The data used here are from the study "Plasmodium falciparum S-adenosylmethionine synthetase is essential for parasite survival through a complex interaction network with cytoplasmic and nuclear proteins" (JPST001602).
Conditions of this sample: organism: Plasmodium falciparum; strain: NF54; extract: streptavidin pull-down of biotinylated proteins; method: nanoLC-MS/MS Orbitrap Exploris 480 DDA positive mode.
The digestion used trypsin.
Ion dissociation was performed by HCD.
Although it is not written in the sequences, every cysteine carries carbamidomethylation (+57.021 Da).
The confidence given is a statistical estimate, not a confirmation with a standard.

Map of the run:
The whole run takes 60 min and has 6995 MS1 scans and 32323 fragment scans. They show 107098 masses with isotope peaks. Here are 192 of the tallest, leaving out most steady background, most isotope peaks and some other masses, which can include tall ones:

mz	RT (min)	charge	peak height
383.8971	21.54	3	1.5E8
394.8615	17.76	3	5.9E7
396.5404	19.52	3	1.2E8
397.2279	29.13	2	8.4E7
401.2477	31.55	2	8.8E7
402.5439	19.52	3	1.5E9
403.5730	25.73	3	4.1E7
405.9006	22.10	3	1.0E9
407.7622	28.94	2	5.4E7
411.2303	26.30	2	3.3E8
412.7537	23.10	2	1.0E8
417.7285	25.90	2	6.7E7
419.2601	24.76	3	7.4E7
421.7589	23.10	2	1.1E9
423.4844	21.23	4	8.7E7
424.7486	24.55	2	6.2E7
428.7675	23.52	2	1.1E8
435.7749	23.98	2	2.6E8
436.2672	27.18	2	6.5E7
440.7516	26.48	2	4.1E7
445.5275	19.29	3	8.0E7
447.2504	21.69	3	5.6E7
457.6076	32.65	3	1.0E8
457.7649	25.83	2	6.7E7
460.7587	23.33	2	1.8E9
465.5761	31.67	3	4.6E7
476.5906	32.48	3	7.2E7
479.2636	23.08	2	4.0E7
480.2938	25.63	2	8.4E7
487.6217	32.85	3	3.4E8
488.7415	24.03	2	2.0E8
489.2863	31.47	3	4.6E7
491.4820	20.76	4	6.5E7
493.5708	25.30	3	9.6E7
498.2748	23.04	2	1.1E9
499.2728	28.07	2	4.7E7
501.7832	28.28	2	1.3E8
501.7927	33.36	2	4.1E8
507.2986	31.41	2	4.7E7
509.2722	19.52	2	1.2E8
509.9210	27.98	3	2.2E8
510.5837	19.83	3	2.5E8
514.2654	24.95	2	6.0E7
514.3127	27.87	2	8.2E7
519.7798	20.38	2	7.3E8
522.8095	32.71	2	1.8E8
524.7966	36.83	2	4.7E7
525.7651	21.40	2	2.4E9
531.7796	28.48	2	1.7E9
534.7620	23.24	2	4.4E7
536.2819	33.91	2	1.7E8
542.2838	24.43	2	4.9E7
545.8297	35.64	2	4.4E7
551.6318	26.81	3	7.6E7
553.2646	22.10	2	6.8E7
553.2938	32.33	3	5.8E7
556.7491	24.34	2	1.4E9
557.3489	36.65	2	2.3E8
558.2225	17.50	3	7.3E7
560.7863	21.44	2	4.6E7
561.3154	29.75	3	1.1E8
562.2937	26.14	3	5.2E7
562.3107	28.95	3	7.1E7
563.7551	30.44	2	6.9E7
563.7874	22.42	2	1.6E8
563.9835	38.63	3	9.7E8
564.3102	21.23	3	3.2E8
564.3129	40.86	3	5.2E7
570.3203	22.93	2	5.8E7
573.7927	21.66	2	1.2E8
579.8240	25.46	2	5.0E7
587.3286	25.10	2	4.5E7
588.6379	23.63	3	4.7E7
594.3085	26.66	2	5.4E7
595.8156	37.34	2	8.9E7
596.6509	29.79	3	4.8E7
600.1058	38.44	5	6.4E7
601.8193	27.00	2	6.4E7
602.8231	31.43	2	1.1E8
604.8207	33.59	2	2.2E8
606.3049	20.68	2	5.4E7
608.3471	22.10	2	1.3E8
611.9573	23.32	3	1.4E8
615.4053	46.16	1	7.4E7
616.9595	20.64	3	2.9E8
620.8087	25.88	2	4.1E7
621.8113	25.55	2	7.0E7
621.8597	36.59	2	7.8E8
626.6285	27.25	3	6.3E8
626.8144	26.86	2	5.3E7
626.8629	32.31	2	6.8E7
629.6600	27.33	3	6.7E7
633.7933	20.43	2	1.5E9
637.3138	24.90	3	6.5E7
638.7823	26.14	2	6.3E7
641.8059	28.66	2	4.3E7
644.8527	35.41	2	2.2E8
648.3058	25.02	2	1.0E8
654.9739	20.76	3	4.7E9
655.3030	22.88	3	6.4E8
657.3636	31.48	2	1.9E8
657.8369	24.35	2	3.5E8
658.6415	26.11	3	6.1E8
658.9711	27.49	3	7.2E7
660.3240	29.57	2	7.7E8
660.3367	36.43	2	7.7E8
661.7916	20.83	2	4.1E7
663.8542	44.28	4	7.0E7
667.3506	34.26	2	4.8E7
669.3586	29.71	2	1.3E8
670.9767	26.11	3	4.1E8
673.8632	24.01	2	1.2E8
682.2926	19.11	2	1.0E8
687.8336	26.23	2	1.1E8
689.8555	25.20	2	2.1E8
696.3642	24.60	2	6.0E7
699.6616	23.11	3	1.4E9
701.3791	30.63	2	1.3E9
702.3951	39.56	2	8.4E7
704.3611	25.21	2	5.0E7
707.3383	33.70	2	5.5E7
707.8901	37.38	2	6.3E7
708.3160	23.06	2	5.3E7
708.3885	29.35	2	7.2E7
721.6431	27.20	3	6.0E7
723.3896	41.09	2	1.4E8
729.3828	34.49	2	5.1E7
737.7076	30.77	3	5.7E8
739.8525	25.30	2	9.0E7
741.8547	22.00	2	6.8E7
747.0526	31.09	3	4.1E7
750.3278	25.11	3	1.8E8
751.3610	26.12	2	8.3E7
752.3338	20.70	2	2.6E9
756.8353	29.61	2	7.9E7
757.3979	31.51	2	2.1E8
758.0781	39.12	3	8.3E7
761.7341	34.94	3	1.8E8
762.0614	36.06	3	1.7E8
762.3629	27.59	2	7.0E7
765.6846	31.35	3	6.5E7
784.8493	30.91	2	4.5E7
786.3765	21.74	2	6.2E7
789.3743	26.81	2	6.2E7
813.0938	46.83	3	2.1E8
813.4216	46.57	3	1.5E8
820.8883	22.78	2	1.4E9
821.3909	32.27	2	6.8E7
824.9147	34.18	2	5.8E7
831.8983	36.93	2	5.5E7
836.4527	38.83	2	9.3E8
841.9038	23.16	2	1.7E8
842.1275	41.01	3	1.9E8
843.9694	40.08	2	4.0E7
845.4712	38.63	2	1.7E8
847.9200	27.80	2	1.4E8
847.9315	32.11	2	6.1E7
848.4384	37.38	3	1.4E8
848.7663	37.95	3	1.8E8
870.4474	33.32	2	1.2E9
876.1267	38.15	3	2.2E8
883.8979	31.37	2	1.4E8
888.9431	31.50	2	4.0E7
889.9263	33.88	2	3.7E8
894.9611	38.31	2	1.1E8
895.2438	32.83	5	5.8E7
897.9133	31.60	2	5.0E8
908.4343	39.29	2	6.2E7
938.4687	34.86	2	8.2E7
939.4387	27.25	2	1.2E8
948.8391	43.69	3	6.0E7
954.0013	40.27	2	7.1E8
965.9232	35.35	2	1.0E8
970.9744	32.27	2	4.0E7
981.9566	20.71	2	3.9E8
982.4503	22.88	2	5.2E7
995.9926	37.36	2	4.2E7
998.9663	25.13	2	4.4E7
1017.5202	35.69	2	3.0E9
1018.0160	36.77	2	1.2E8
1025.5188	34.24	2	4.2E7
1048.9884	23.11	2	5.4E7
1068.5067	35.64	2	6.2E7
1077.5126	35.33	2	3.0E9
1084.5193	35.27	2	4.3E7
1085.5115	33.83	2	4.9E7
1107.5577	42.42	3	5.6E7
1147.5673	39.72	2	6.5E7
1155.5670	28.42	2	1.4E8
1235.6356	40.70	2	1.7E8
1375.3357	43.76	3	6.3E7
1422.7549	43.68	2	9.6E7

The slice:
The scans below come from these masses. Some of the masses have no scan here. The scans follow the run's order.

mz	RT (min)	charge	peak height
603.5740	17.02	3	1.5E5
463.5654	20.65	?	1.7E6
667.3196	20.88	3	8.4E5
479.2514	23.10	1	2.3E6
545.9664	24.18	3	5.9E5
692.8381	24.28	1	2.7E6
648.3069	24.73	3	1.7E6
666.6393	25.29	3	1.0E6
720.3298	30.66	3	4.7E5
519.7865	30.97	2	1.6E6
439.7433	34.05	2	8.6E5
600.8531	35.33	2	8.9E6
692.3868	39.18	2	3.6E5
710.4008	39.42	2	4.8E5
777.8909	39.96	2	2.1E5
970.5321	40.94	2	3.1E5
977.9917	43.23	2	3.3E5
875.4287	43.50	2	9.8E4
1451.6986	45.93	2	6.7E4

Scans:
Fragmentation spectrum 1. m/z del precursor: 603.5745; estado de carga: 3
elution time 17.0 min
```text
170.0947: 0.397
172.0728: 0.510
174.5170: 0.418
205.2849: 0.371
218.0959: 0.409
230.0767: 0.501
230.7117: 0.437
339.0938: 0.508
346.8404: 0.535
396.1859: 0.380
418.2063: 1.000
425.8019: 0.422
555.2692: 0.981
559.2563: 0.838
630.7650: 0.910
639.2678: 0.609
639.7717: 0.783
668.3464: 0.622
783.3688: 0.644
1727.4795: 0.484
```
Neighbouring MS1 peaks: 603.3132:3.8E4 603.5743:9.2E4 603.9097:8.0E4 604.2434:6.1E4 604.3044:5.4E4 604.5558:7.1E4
Matches:
* GNDNMCGNYDIHNER	99%
Peaks accounted for: 418.21 -> y3 +NER, 555.27 -> y4 +H, 668.35 -> y5 +I, 783.37 -> y6 +D, 559.26 -> y9^2+ +GNY, 639.27 -> y10^2+ +C, 172.07 -> b2 +GN, 630.77 -> y10-17^2+, 230.08 -> int(ND), 639.77 -> y10^2+ isotope

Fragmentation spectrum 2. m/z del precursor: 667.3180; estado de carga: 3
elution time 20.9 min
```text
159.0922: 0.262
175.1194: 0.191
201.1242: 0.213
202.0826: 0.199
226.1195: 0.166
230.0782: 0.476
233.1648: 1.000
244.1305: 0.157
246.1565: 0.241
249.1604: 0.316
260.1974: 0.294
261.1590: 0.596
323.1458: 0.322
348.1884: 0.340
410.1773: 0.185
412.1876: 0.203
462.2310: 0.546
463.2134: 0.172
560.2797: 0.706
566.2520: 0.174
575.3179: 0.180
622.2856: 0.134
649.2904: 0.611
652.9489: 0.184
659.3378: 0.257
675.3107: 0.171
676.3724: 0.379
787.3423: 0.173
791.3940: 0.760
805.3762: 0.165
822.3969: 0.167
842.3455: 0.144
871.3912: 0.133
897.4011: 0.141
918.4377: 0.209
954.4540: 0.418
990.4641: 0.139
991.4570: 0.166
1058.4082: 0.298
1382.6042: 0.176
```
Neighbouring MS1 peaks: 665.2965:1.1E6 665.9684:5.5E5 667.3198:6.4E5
Matches:
* LFNDKGENQYDTINSNK	99%
Peaks accounted for: 348.19 -> y3 +SNK, 462.23 -> y4 +N, 575.32 -> y5 +I, 676.37 -> y6 +T, 791.39 -> y7 +D, 954.45 -> y8 +Y, 1382.60 -> y12, 261.16 -> b2 +LF, 918.44 -> b8, 244.13 -> y2-17, 659.34 -> y6-17, 233.16 -> a2, 202.08 -> int(NS), 230.08 -> int(ND)

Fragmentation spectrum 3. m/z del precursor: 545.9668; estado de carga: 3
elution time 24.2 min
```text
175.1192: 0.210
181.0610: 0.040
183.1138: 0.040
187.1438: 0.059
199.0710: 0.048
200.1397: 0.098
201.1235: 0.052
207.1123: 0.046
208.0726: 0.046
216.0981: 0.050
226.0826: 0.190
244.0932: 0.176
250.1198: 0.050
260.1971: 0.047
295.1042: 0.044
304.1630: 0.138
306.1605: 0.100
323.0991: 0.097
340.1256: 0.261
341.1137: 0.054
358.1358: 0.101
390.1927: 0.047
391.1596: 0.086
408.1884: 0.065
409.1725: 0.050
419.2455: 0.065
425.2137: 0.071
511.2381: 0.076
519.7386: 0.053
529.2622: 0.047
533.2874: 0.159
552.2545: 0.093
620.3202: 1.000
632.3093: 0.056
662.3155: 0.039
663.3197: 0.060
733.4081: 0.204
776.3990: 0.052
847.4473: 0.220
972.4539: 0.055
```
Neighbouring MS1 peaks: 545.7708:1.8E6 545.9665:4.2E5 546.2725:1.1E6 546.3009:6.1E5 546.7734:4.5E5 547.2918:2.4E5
Matches:
* EREHLNNQLEILK	90%
Peaks accounted for: 260.20 -> y2 +LK, 187.14 -> y3^2+ +I, 552.25 -> b4, 390.19 -> b6^2+ +LN, 511.24 -> b8^2+ +NQ, 632.31 -> b10^2+ +LE
Further peaks fit a co-eluting peptide: ENNISNLMR/2 at m/z 545.77, with 175.12 -> y1, 244.09 -> b2, 306.16 -> y2, 358.14 -> b3, 419.25 -> y3, 533.29 -> y4, 620.32 -> y5, 847.45 -> y7

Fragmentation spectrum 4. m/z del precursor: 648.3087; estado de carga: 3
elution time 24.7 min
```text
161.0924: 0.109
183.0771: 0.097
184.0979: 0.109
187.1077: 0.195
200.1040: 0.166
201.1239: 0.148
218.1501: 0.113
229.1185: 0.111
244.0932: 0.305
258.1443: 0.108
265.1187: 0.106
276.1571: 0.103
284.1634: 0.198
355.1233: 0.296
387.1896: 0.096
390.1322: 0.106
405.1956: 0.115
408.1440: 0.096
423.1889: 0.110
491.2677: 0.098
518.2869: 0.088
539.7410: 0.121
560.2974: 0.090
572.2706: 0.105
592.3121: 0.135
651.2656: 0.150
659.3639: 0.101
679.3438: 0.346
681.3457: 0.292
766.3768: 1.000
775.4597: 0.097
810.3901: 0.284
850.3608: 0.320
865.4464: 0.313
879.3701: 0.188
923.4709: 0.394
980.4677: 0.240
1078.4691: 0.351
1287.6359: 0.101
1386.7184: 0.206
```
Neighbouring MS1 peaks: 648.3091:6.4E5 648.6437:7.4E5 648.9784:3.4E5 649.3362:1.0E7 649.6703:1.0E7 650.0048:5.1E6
Matches:
* AQKDEYDLDVSSTCLAK	99%
Peaks accounted for: 218.15 -> y2 +AK, 491.27 -> y4 +CL, 592.31 -> y5 +T, 679.34 -> y6 +S, 766.38 -> y7 +S, 865.45 -> y8 +V, 980.47 -> y9 +D, 200.10 -> b2 +AQ, 572.27 -> b5 +KDE, 850.36 -> b7 +YD, 1078.47 -> b9 +LD, 539.74 -> b9^2+, 201.12 -> y2-17, 183.08 -> b2-17, 187.11 -> int(VS), 229.12 -> int(DL), 390.13 -> int(DEY-18), 408.14 -> int(DEY)
Further peaks fit a co-eluting peptide: EDQLEYLEEK/2 at m/z 648.31, with 276.16 -> y2, 405.20 -> y3, 681.35 -> y5, 810.39 -> y6, 923.47 -> y7

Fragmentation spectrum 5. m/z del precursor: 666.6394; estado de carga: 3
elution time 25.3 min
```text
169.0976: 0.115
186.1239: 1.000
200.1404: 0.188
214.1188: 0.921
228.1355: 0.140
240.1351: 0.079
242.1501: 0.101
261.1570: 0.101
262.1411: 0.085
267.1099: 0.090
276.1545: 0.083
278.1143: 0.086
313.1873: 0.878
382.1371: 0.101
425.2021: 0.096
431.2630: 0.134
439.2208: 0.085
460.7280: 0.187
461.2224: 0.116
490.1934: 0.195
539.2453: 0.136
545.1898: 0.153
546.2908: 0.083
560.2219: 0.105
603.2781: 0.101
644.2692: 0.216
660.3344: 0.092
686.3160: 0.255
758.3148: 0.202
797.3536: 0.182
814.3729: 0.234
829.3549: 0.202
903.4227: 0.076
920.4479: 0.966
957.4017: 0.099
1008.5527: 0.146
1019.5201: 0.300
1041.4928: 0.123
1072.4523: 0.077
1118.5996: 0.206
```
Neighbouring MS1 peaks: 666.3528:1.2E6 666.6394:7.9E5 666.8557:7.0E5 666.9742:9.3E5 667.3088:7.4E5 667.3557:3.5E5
Matches:
* EHDYVNAQNIQFNYDK	99%
Peaks accounted for: 262.14 -> y2 +DK, 425.20 -> y3 +Y, 539.25 -> y4 +N, 686.32 -> y5 +F, 814.37 -> y6 +Q, 1041.49 -> y8 +NI, 267.11 -> b2 +EH, 382.14 -> b3 +D, 545.19 -> b4 +Y, 644.27 -> b5 +V, 758.31 -> b6 +N, 829.35 -> b7 +A, 957.40 -> b8 +Q, 797.35 -> y6-17
Further peaks fit a co-eluting peptide: NVVVPYNDIGNK/2 at m/z 666.35, with 214.12 -> b2, 261.16 -> y2, 313.19 -> b3, 431.26 -> y4, 546.29 -> y5, 660.33 -> y6, 920.45 -> y8, 1019.52 -> y9

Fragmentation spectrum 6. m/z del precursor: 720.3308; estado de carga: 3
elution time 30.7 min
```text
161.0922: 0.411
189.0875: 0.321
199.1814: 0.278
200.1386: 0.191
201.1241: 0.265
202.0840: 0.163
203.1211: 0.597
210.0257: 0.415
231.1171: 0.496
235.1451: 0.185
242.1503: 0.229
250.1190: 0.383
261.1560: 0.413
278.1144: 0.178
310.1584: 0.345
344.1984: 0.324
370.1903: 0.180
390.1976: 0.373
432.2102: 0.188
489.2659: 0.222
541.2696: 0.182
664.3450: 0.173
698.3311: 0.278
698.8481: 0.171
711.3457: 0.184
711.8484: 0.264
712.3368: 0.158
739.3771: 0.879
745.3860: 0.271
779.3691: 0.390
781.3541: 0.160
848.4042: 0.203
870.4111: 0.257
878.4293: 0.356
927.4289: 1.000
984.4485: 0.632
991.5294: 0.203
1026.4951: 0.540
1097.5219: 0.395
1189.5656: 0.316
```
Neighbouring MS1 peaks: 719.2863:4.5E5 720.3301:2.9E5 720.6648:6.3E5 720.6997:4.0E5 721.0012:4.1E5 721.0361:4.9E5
Matches:
* TSNYVEEFYVGMPTHEQK	90%
Peaks accounted for: 541.27 -> y4, 739.38 -> y6 +PT, 370.19 -> y6^2+, 870.41 -> y7 +M, 927.43 -> y8 +G, 1026.50 -> y9 +V, 1189.57 -> y10 +Y, 189.09 -> b2 +TS, 161.09 -> a2

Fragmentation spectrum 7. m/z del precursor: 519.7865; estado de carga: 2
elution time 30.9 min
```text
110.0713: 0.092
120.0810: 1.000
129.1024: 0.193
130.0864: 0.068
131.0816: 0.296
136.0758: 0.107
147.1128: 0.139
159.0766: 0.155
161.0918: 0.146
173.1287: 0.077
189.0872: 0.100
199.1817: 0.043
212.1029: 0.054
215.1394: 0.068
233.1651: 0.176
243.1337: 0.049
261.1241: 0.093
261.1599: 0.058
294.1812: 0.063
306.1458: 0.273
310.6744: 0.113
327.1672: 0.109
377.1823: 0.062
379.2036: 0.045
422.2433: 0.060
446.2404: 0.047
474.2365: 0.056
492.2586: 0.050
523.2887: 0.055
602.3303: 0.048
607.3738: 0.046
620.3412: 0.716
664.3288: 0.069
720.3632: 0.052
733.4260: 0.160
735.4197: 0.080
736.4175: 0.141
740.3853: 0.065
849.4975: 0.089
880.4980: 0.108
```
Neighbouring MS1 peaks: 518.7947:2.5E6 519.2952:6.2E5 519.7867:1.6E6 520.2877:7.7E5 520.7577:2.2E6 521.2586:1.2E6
Matches:
* SAFLPTGAFK	99%
Peaks accounted for: 147.11 -> y1 +K, 294.18 -> y2 +F, 422.24 -> y4 +GA, 523.29 -> y5 +T, 620.34 -> y6 +P, 310.67 -> y6^2+, 733.43 -> y7 +L, 880.50 -> y8 +F, 159.08 -> b2 +SA, 306.15 -> b3 +F, 129.10 -> y1-18, 130.09 -> y1-17, 602.33 -> y6-18, 131.08 -> a2, 233.17 -> int(FL-28), 261.16 -> int(FL), 327.17 -> int(PTGA), 377.18 -> int(TGAF), 474.24 -> int(PTGAF), 120.08 -> Imm-F

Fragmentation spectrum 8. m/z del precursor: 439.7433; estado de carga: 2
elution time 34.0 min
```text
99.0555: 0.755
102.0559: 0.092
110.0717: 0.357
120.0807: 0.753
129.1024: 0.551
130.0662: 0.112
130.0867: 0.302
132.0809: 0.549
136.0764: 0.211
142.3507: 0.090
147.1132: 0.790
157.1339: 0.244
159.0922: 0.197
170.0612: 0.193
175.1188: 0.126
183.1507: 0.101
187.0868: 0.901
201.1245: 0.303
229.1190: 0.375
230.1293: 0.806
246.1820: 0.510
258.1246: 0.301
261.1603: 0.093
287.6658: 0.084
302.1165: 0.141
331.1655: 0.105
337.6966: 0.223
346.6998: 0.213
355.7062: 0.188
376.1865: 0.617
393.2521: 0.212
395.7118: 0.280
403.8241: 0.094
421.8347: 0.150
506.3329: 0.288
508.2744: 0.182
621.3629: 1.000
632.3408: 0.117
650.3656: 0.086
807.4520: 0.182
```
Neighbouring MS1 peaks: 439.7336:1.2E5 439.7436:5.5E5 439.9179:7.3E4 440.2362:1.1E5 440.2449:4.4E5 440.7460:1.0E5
Matches:
* AWDLFVK	99%
Peaks accounted for: 147.11 -> y1 +K, 246.18 -> y2 +V, 393.25 -> y3 +F, 506.33 -> y4 +L, 621.36 -> y5 +D, 258.12 -> b2 +AW, 129.10 -> y1-18, 130.09 -> y1-17, 395.71 -> y6-17^2+, 230.13 -> a2, 201.12 -> int(DL-28), 229.12 -> int(DL), 261.16 -> int(LF), 302.12 -> int(WD), 376.19 -> int(DLF), 120.08 -> Imm-F, 159.09 -> Imm-W

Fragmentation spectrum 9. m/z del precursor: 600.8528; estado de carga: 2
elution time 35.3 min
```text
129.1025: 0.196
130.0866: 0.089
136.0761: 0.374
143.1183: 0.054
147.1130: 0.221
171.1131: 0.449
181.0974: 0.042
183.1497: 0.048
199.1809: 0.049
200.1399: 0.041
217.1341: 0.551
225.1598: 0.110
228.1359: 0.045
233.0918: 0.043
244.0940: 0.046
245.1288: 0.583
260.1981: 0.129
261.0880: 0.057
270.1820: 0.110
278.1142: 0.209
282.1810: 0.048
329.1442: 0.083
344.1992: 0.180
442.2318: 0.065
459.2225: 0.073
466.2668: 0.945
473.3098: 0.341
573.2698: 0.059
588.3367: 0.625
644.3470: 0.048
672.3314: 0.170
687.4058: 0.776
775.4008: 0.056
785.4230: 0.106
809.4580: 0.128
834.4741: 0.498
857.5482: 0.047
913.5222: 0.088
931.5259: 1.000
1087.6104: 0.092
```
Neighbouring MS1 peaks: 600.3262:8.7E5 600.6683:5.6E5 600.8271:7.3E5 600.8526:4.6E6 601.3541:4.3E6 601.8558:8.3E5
Matches:
* GLVKEANTGAIK	75%
* anything else	25%
Peaks accounted for: 147.11 -> y1 +K, 260.20 -> y2 +I, 931.53 -> y9, 466.27 -> y9^2+, 171.11 -> b2 +GL, 270.18 -> b3 +V, 129.10 -> y1-18, 130.09 -> y1-17, 785.42 -> y8-18, 913.52 -> y9-18, 143.12 -> a2

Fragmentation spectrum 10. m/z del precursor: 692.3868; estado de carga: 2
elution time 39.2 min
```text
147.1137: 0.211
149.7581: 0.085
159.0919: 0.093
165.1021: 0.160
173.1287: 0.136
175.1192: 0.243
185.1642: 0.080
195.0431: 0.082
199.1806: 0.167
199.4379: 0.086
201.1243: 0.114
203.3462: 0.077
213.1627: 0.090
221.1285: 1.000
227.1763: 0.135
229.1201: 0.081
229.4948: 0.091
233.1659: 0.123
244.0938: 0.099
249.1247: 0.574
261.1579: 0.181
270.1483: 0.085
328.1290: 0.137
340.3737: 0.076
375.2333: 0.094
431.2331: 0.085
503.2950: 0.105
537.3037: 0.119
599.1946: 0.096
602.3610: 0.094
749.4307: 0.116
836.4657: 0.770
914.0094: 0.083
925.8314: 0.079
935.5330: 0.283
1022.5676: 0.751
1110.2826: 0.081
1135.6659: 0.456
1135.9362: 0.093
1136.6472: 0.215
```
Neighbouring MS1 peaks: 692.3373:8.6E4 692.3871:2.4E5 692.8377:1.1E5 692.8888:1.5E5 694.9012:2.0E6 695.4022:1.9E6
Matches:
* TFLSVSFVQSLR	99%
Peaks accounted for: 175.12 -> y1 +R, 375.23 -> y3 +SL, 503.30 -> y4 +Q, 602.36 -> y5 +V, 749.43 -> y6 +F, 836.47 -> y7 +S, 935.53 -> y8 +V, 1022.57 -> y9 +S, 1135.67 -> y10 +L, 249.12 -> b2 +TF, 431.23 -> b4-18, 221.13 -> a2, 173.13 -> int(LS-28), 201.12 -> int(LS), 233.17 -> int(FL-28), 261.16 -> int(FL)

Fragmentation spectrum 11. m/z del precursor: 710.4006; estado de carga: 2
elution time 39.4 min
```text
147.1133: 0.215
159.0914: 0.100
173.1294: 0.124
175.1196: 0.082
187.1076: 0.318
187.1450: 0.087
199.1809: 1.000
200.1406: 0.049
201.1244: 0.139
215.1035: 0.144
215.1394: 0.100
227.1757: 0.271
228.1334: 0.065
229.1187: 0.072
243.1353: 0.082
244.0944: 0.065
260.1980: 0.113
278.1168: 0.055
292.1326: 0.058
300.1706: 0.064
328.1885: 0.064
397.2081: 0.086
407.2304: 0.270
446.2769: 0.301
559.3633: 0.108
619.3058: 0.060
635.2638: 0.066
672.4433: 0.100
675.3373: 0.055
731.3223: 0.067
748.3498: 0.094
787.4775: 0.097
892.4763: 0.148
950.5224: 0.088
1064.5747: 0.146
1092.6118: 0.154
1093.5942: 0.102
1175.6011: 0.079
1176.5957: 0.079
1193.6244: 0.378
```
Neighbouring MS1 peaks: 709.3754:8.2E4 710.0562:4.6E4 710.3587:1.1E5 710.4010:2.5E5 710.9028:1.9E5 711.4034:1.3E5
Matches:
* IIENYDLLWLK	99%
Peaks accounted for: 147.11 -> y1 +K, 260.20 -> y2 +L, 446.28 -> y3 +W, 559.36 -> y4 +L, 672.44 -> y5 +L, 787.48 -> y6 +D, 950.52 -> y7 +Y, 1064.57 -> y8 +N, 1193.62 -> y9 +E, 227.18 -> b2 +II, 748.35 -> b6, 1175.60 -> y9-18, 1176.60 -> y9-17, 731.32 -> b6-17, 199.18 -> a2, 201.12 -> int(DL-28), 215.14 -> int(IE-28), 229.12 -> int(DL), 243.14 -> int(IE), 244.09 -> int(EN), 300.17 -> int(LW), 159.09 -> Imm-W

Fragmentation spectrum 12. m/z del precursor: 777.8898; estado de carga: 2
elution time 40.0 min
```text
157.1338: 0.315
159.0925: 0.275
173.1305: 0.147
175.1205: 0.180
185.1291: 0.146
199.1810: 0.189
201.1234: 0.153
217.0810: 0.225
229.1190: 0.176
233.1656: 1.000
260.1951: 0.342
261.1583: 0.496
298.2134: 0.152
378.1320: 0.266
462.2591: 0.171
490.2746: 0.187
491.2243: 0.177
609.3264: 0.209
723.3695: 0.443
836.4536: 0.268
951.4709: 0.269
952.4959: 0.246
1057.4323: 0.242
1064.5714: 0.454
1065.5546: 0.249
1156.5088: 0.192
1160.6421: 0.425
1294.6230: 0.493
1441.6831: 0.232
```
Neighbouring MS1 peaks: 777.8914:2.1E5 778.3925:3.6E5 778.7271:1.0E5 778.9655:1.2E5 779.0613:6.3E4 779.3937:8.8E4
Matches:
* LFDDLDINFSDIK	99%
Peaks accounted for: 260.20 -> y2 +IK, 462.26 -> y4 +SD, 609.33 -> y5 +F, 723.37 -> y6 +N, 836.45 -> y7 +I, 951.47 -> y8 +D, 1064.57 -> y9 +L, 1294.62 -> y11 +DD, 1441.68 -> y12 +F, 261.16 -> b2 +LF, 233.17 -> a2, 201.12 -> int(DL-28), 229.12 -> int(DL), 378.13 -> int(FDD)

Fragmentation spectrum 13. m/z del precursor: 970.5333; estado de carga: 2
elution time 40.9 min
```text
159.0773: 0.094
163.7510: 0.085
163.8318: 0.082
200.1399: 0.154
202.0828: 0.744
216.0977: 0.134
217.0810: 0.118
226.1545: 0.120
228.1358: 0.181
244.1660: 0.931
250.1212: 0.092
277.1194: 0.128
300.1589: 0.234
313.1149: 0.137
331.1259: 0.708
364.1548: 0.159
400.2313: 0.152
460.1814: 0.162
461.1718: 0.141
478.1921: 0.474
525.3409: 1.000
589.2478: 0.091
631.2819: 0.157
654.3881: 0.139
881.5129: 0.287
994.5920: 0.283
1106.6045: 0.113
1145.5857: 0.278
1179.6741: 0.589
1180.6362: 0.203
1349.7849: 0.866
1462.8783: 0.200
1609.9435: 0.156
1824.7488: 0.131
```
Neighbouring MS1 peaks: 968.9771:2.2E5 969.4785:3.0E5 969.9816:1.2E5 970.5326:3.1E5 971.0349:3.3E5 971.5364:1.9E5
Matches:
* NSEFIGINALNLEPALPK	99%
Peaks accounted for: 244.17 -> y2 +PK, 525.34 -> y5 +PAL, 654.39 -> y6 +E, 881.51 -> y8 +NL, 994.59 -> y9 +L, 1179.67 -> y11 +NA, 1349.78 -> y13 +GI, 1462.88 -> y14 +I, 1609.94 -> y15 +F, 202.08 -> b2 +NS, 331.13 -> b3 +E, 478.19 -> b4 +F, 226.15 -> y2-18, 313.11 -> b3-18, 460.18 -> b4-18, 461.17 -> b4-17, 631.28 -> b6-17, 200.14 -> int(IN-28), 217.08 -> int(SE), 228.14 -> int(IN), 277.12 -> int(EF)

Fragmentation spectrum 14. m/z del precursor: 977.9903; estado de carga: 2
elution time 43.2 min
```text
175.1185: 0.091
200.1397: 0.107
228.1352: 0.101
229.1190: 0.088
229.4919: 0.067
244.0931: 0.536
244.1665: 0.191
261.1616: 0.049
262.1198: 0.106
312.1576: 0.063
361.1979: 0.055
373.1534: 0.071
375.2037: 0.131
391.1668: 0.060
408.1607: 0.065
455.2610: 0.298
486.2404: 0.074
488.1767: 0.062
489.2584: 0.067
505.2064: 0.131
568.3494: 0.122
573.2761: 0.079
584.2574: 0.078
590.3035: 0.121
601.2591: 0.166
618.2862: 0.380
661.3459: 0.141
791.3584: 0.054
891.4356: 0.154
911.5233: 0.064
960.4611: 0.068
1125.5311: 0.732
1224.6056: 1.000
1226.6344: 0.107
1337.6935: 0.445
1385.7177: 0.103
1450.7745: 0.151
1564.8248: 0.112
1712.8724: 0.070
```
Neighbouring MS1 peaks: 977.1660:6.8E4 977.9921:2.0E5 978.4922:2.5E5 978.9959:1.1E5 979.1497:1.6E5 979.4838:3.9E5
Matches:
* DQFNLIVFSTEATQWR	99%
Peaks accounted for: 175.12 -> y1 +R, 361.20 -> y2 +W, 489.26 -> y3 +Q, 590.30 -> y4 +T, 661.35 -> y5 +A, 891.44 -> y7 +TE, 1125.53 -> y9 +FS, 1224.61 -> y10 +V, 1337.69 -> y11 +I, 1450.77 -> y12 +L, 1564.82 -> y13 +N, 244.09 -> b2 +DQ, 391.17 -> b3 +F, 505.21 -> b4 +N, 618.29 -> b5 +L, 573.28 -> y4-17, 960.46 -> y8-18, 373.15 -> b3-18, 488.18 -> b4-17, 601.26 -> b5-17, 200.14 -> int(NL-28), 228.14 -> int(NL), 262.12 -> int(FN), 375.20 -> int(FNL)

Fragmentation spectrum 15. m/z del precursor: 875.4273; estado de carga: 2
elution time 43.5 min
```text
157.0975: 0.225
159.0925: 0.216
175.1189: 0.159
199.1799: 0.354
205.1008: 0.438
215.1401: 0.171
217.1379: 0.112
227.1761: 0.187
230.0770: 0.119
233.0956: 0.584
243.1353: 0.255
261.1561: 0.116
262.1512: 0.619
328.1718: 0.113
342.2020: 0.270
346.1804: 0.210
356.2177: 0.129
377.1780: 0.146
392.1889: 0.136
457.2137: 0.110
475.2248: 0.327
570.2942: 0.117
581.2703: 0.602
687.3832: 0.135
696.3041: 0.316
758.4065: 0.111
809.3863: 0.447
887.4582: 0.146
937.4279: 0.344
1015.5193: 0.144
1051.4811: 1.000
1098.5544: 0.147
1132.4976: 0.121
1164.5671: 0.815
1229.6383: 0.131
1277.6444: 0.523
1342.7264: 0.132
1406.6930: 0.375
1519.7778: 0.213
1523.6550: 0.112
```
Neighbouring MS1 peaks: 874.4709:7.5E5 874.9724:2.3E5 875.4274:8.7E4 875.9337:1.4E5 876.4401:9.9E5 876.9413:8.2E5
Matches:
* LLDYIDSFYDIMNK	90%
Peaks accounted for: 261.16 -> y2 +NK, 392.19 -> y3 +M, 1132.50 -> y9, 1523.66 -> y12 +DYI, 227.18 -> b2 +LL, 342.20 -> b3 +D, 457.21 -> y7-17^2+, 696.30 -> y11-17^2+, 199.18 -> a2

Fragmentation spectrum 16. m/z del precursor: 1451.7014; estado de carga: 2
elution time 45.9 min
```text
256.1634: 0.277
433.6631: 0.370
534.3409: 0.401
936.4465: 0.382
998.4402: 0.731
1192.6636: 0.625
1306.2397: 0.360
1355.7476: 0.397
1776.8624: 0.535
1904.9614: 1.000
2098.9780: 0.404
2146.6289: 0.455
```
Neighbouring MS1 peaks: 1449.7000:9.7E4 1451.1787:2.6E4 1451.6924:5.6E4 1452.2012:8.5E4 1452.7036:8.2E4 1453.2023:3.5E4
Matches:
* IGLHLPDLSFVYEEYQPTYVNEEF	60%
* anything else	40%
Peaks accounted for: 998.44 -> y8, 534.34 -> b5, 1192.66 -> b11, 1355.75 -> b12 +Y, 1776.86 -> b15 +EEY, 1904.96 -> b16 +Q

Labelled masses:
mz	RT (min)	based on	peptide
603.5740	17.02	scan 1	GNDNMCGNYDIHNER
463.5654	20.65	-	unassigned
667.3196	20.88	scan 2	LFNDKGENQYDTINSNK
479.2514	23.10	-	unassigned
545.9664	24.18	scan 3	EREHLNNQLEILK
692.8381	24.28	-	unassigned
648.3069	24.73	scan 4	AQKDEYDLDVSSTCLAK
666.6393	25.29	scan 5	EHDYVNAQNIQFNYDK
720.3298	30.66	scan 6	TSNYVEEFYVGMPTHEQK
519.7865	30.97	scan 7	SAFLPTGAFK
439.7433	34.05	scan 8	AWDLFVK
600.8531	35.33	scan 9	GLVKEANTGAIK (uncertain)
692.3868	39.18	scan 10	TFLSVSFVQSLR
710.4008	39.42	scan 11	IIENYDLLWLK
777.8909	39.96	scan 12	LFDDLDINFSDIK
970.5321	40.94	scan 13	NSEFIGINALNLEPALPK
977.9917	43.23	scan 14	DQFNLIVFSTEATQWR
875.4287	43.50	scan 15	LLDYIDSFYDIMNK
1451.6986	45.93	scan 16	IGLHLPDLSFVYEEYQPTYVNEEF (uncertain)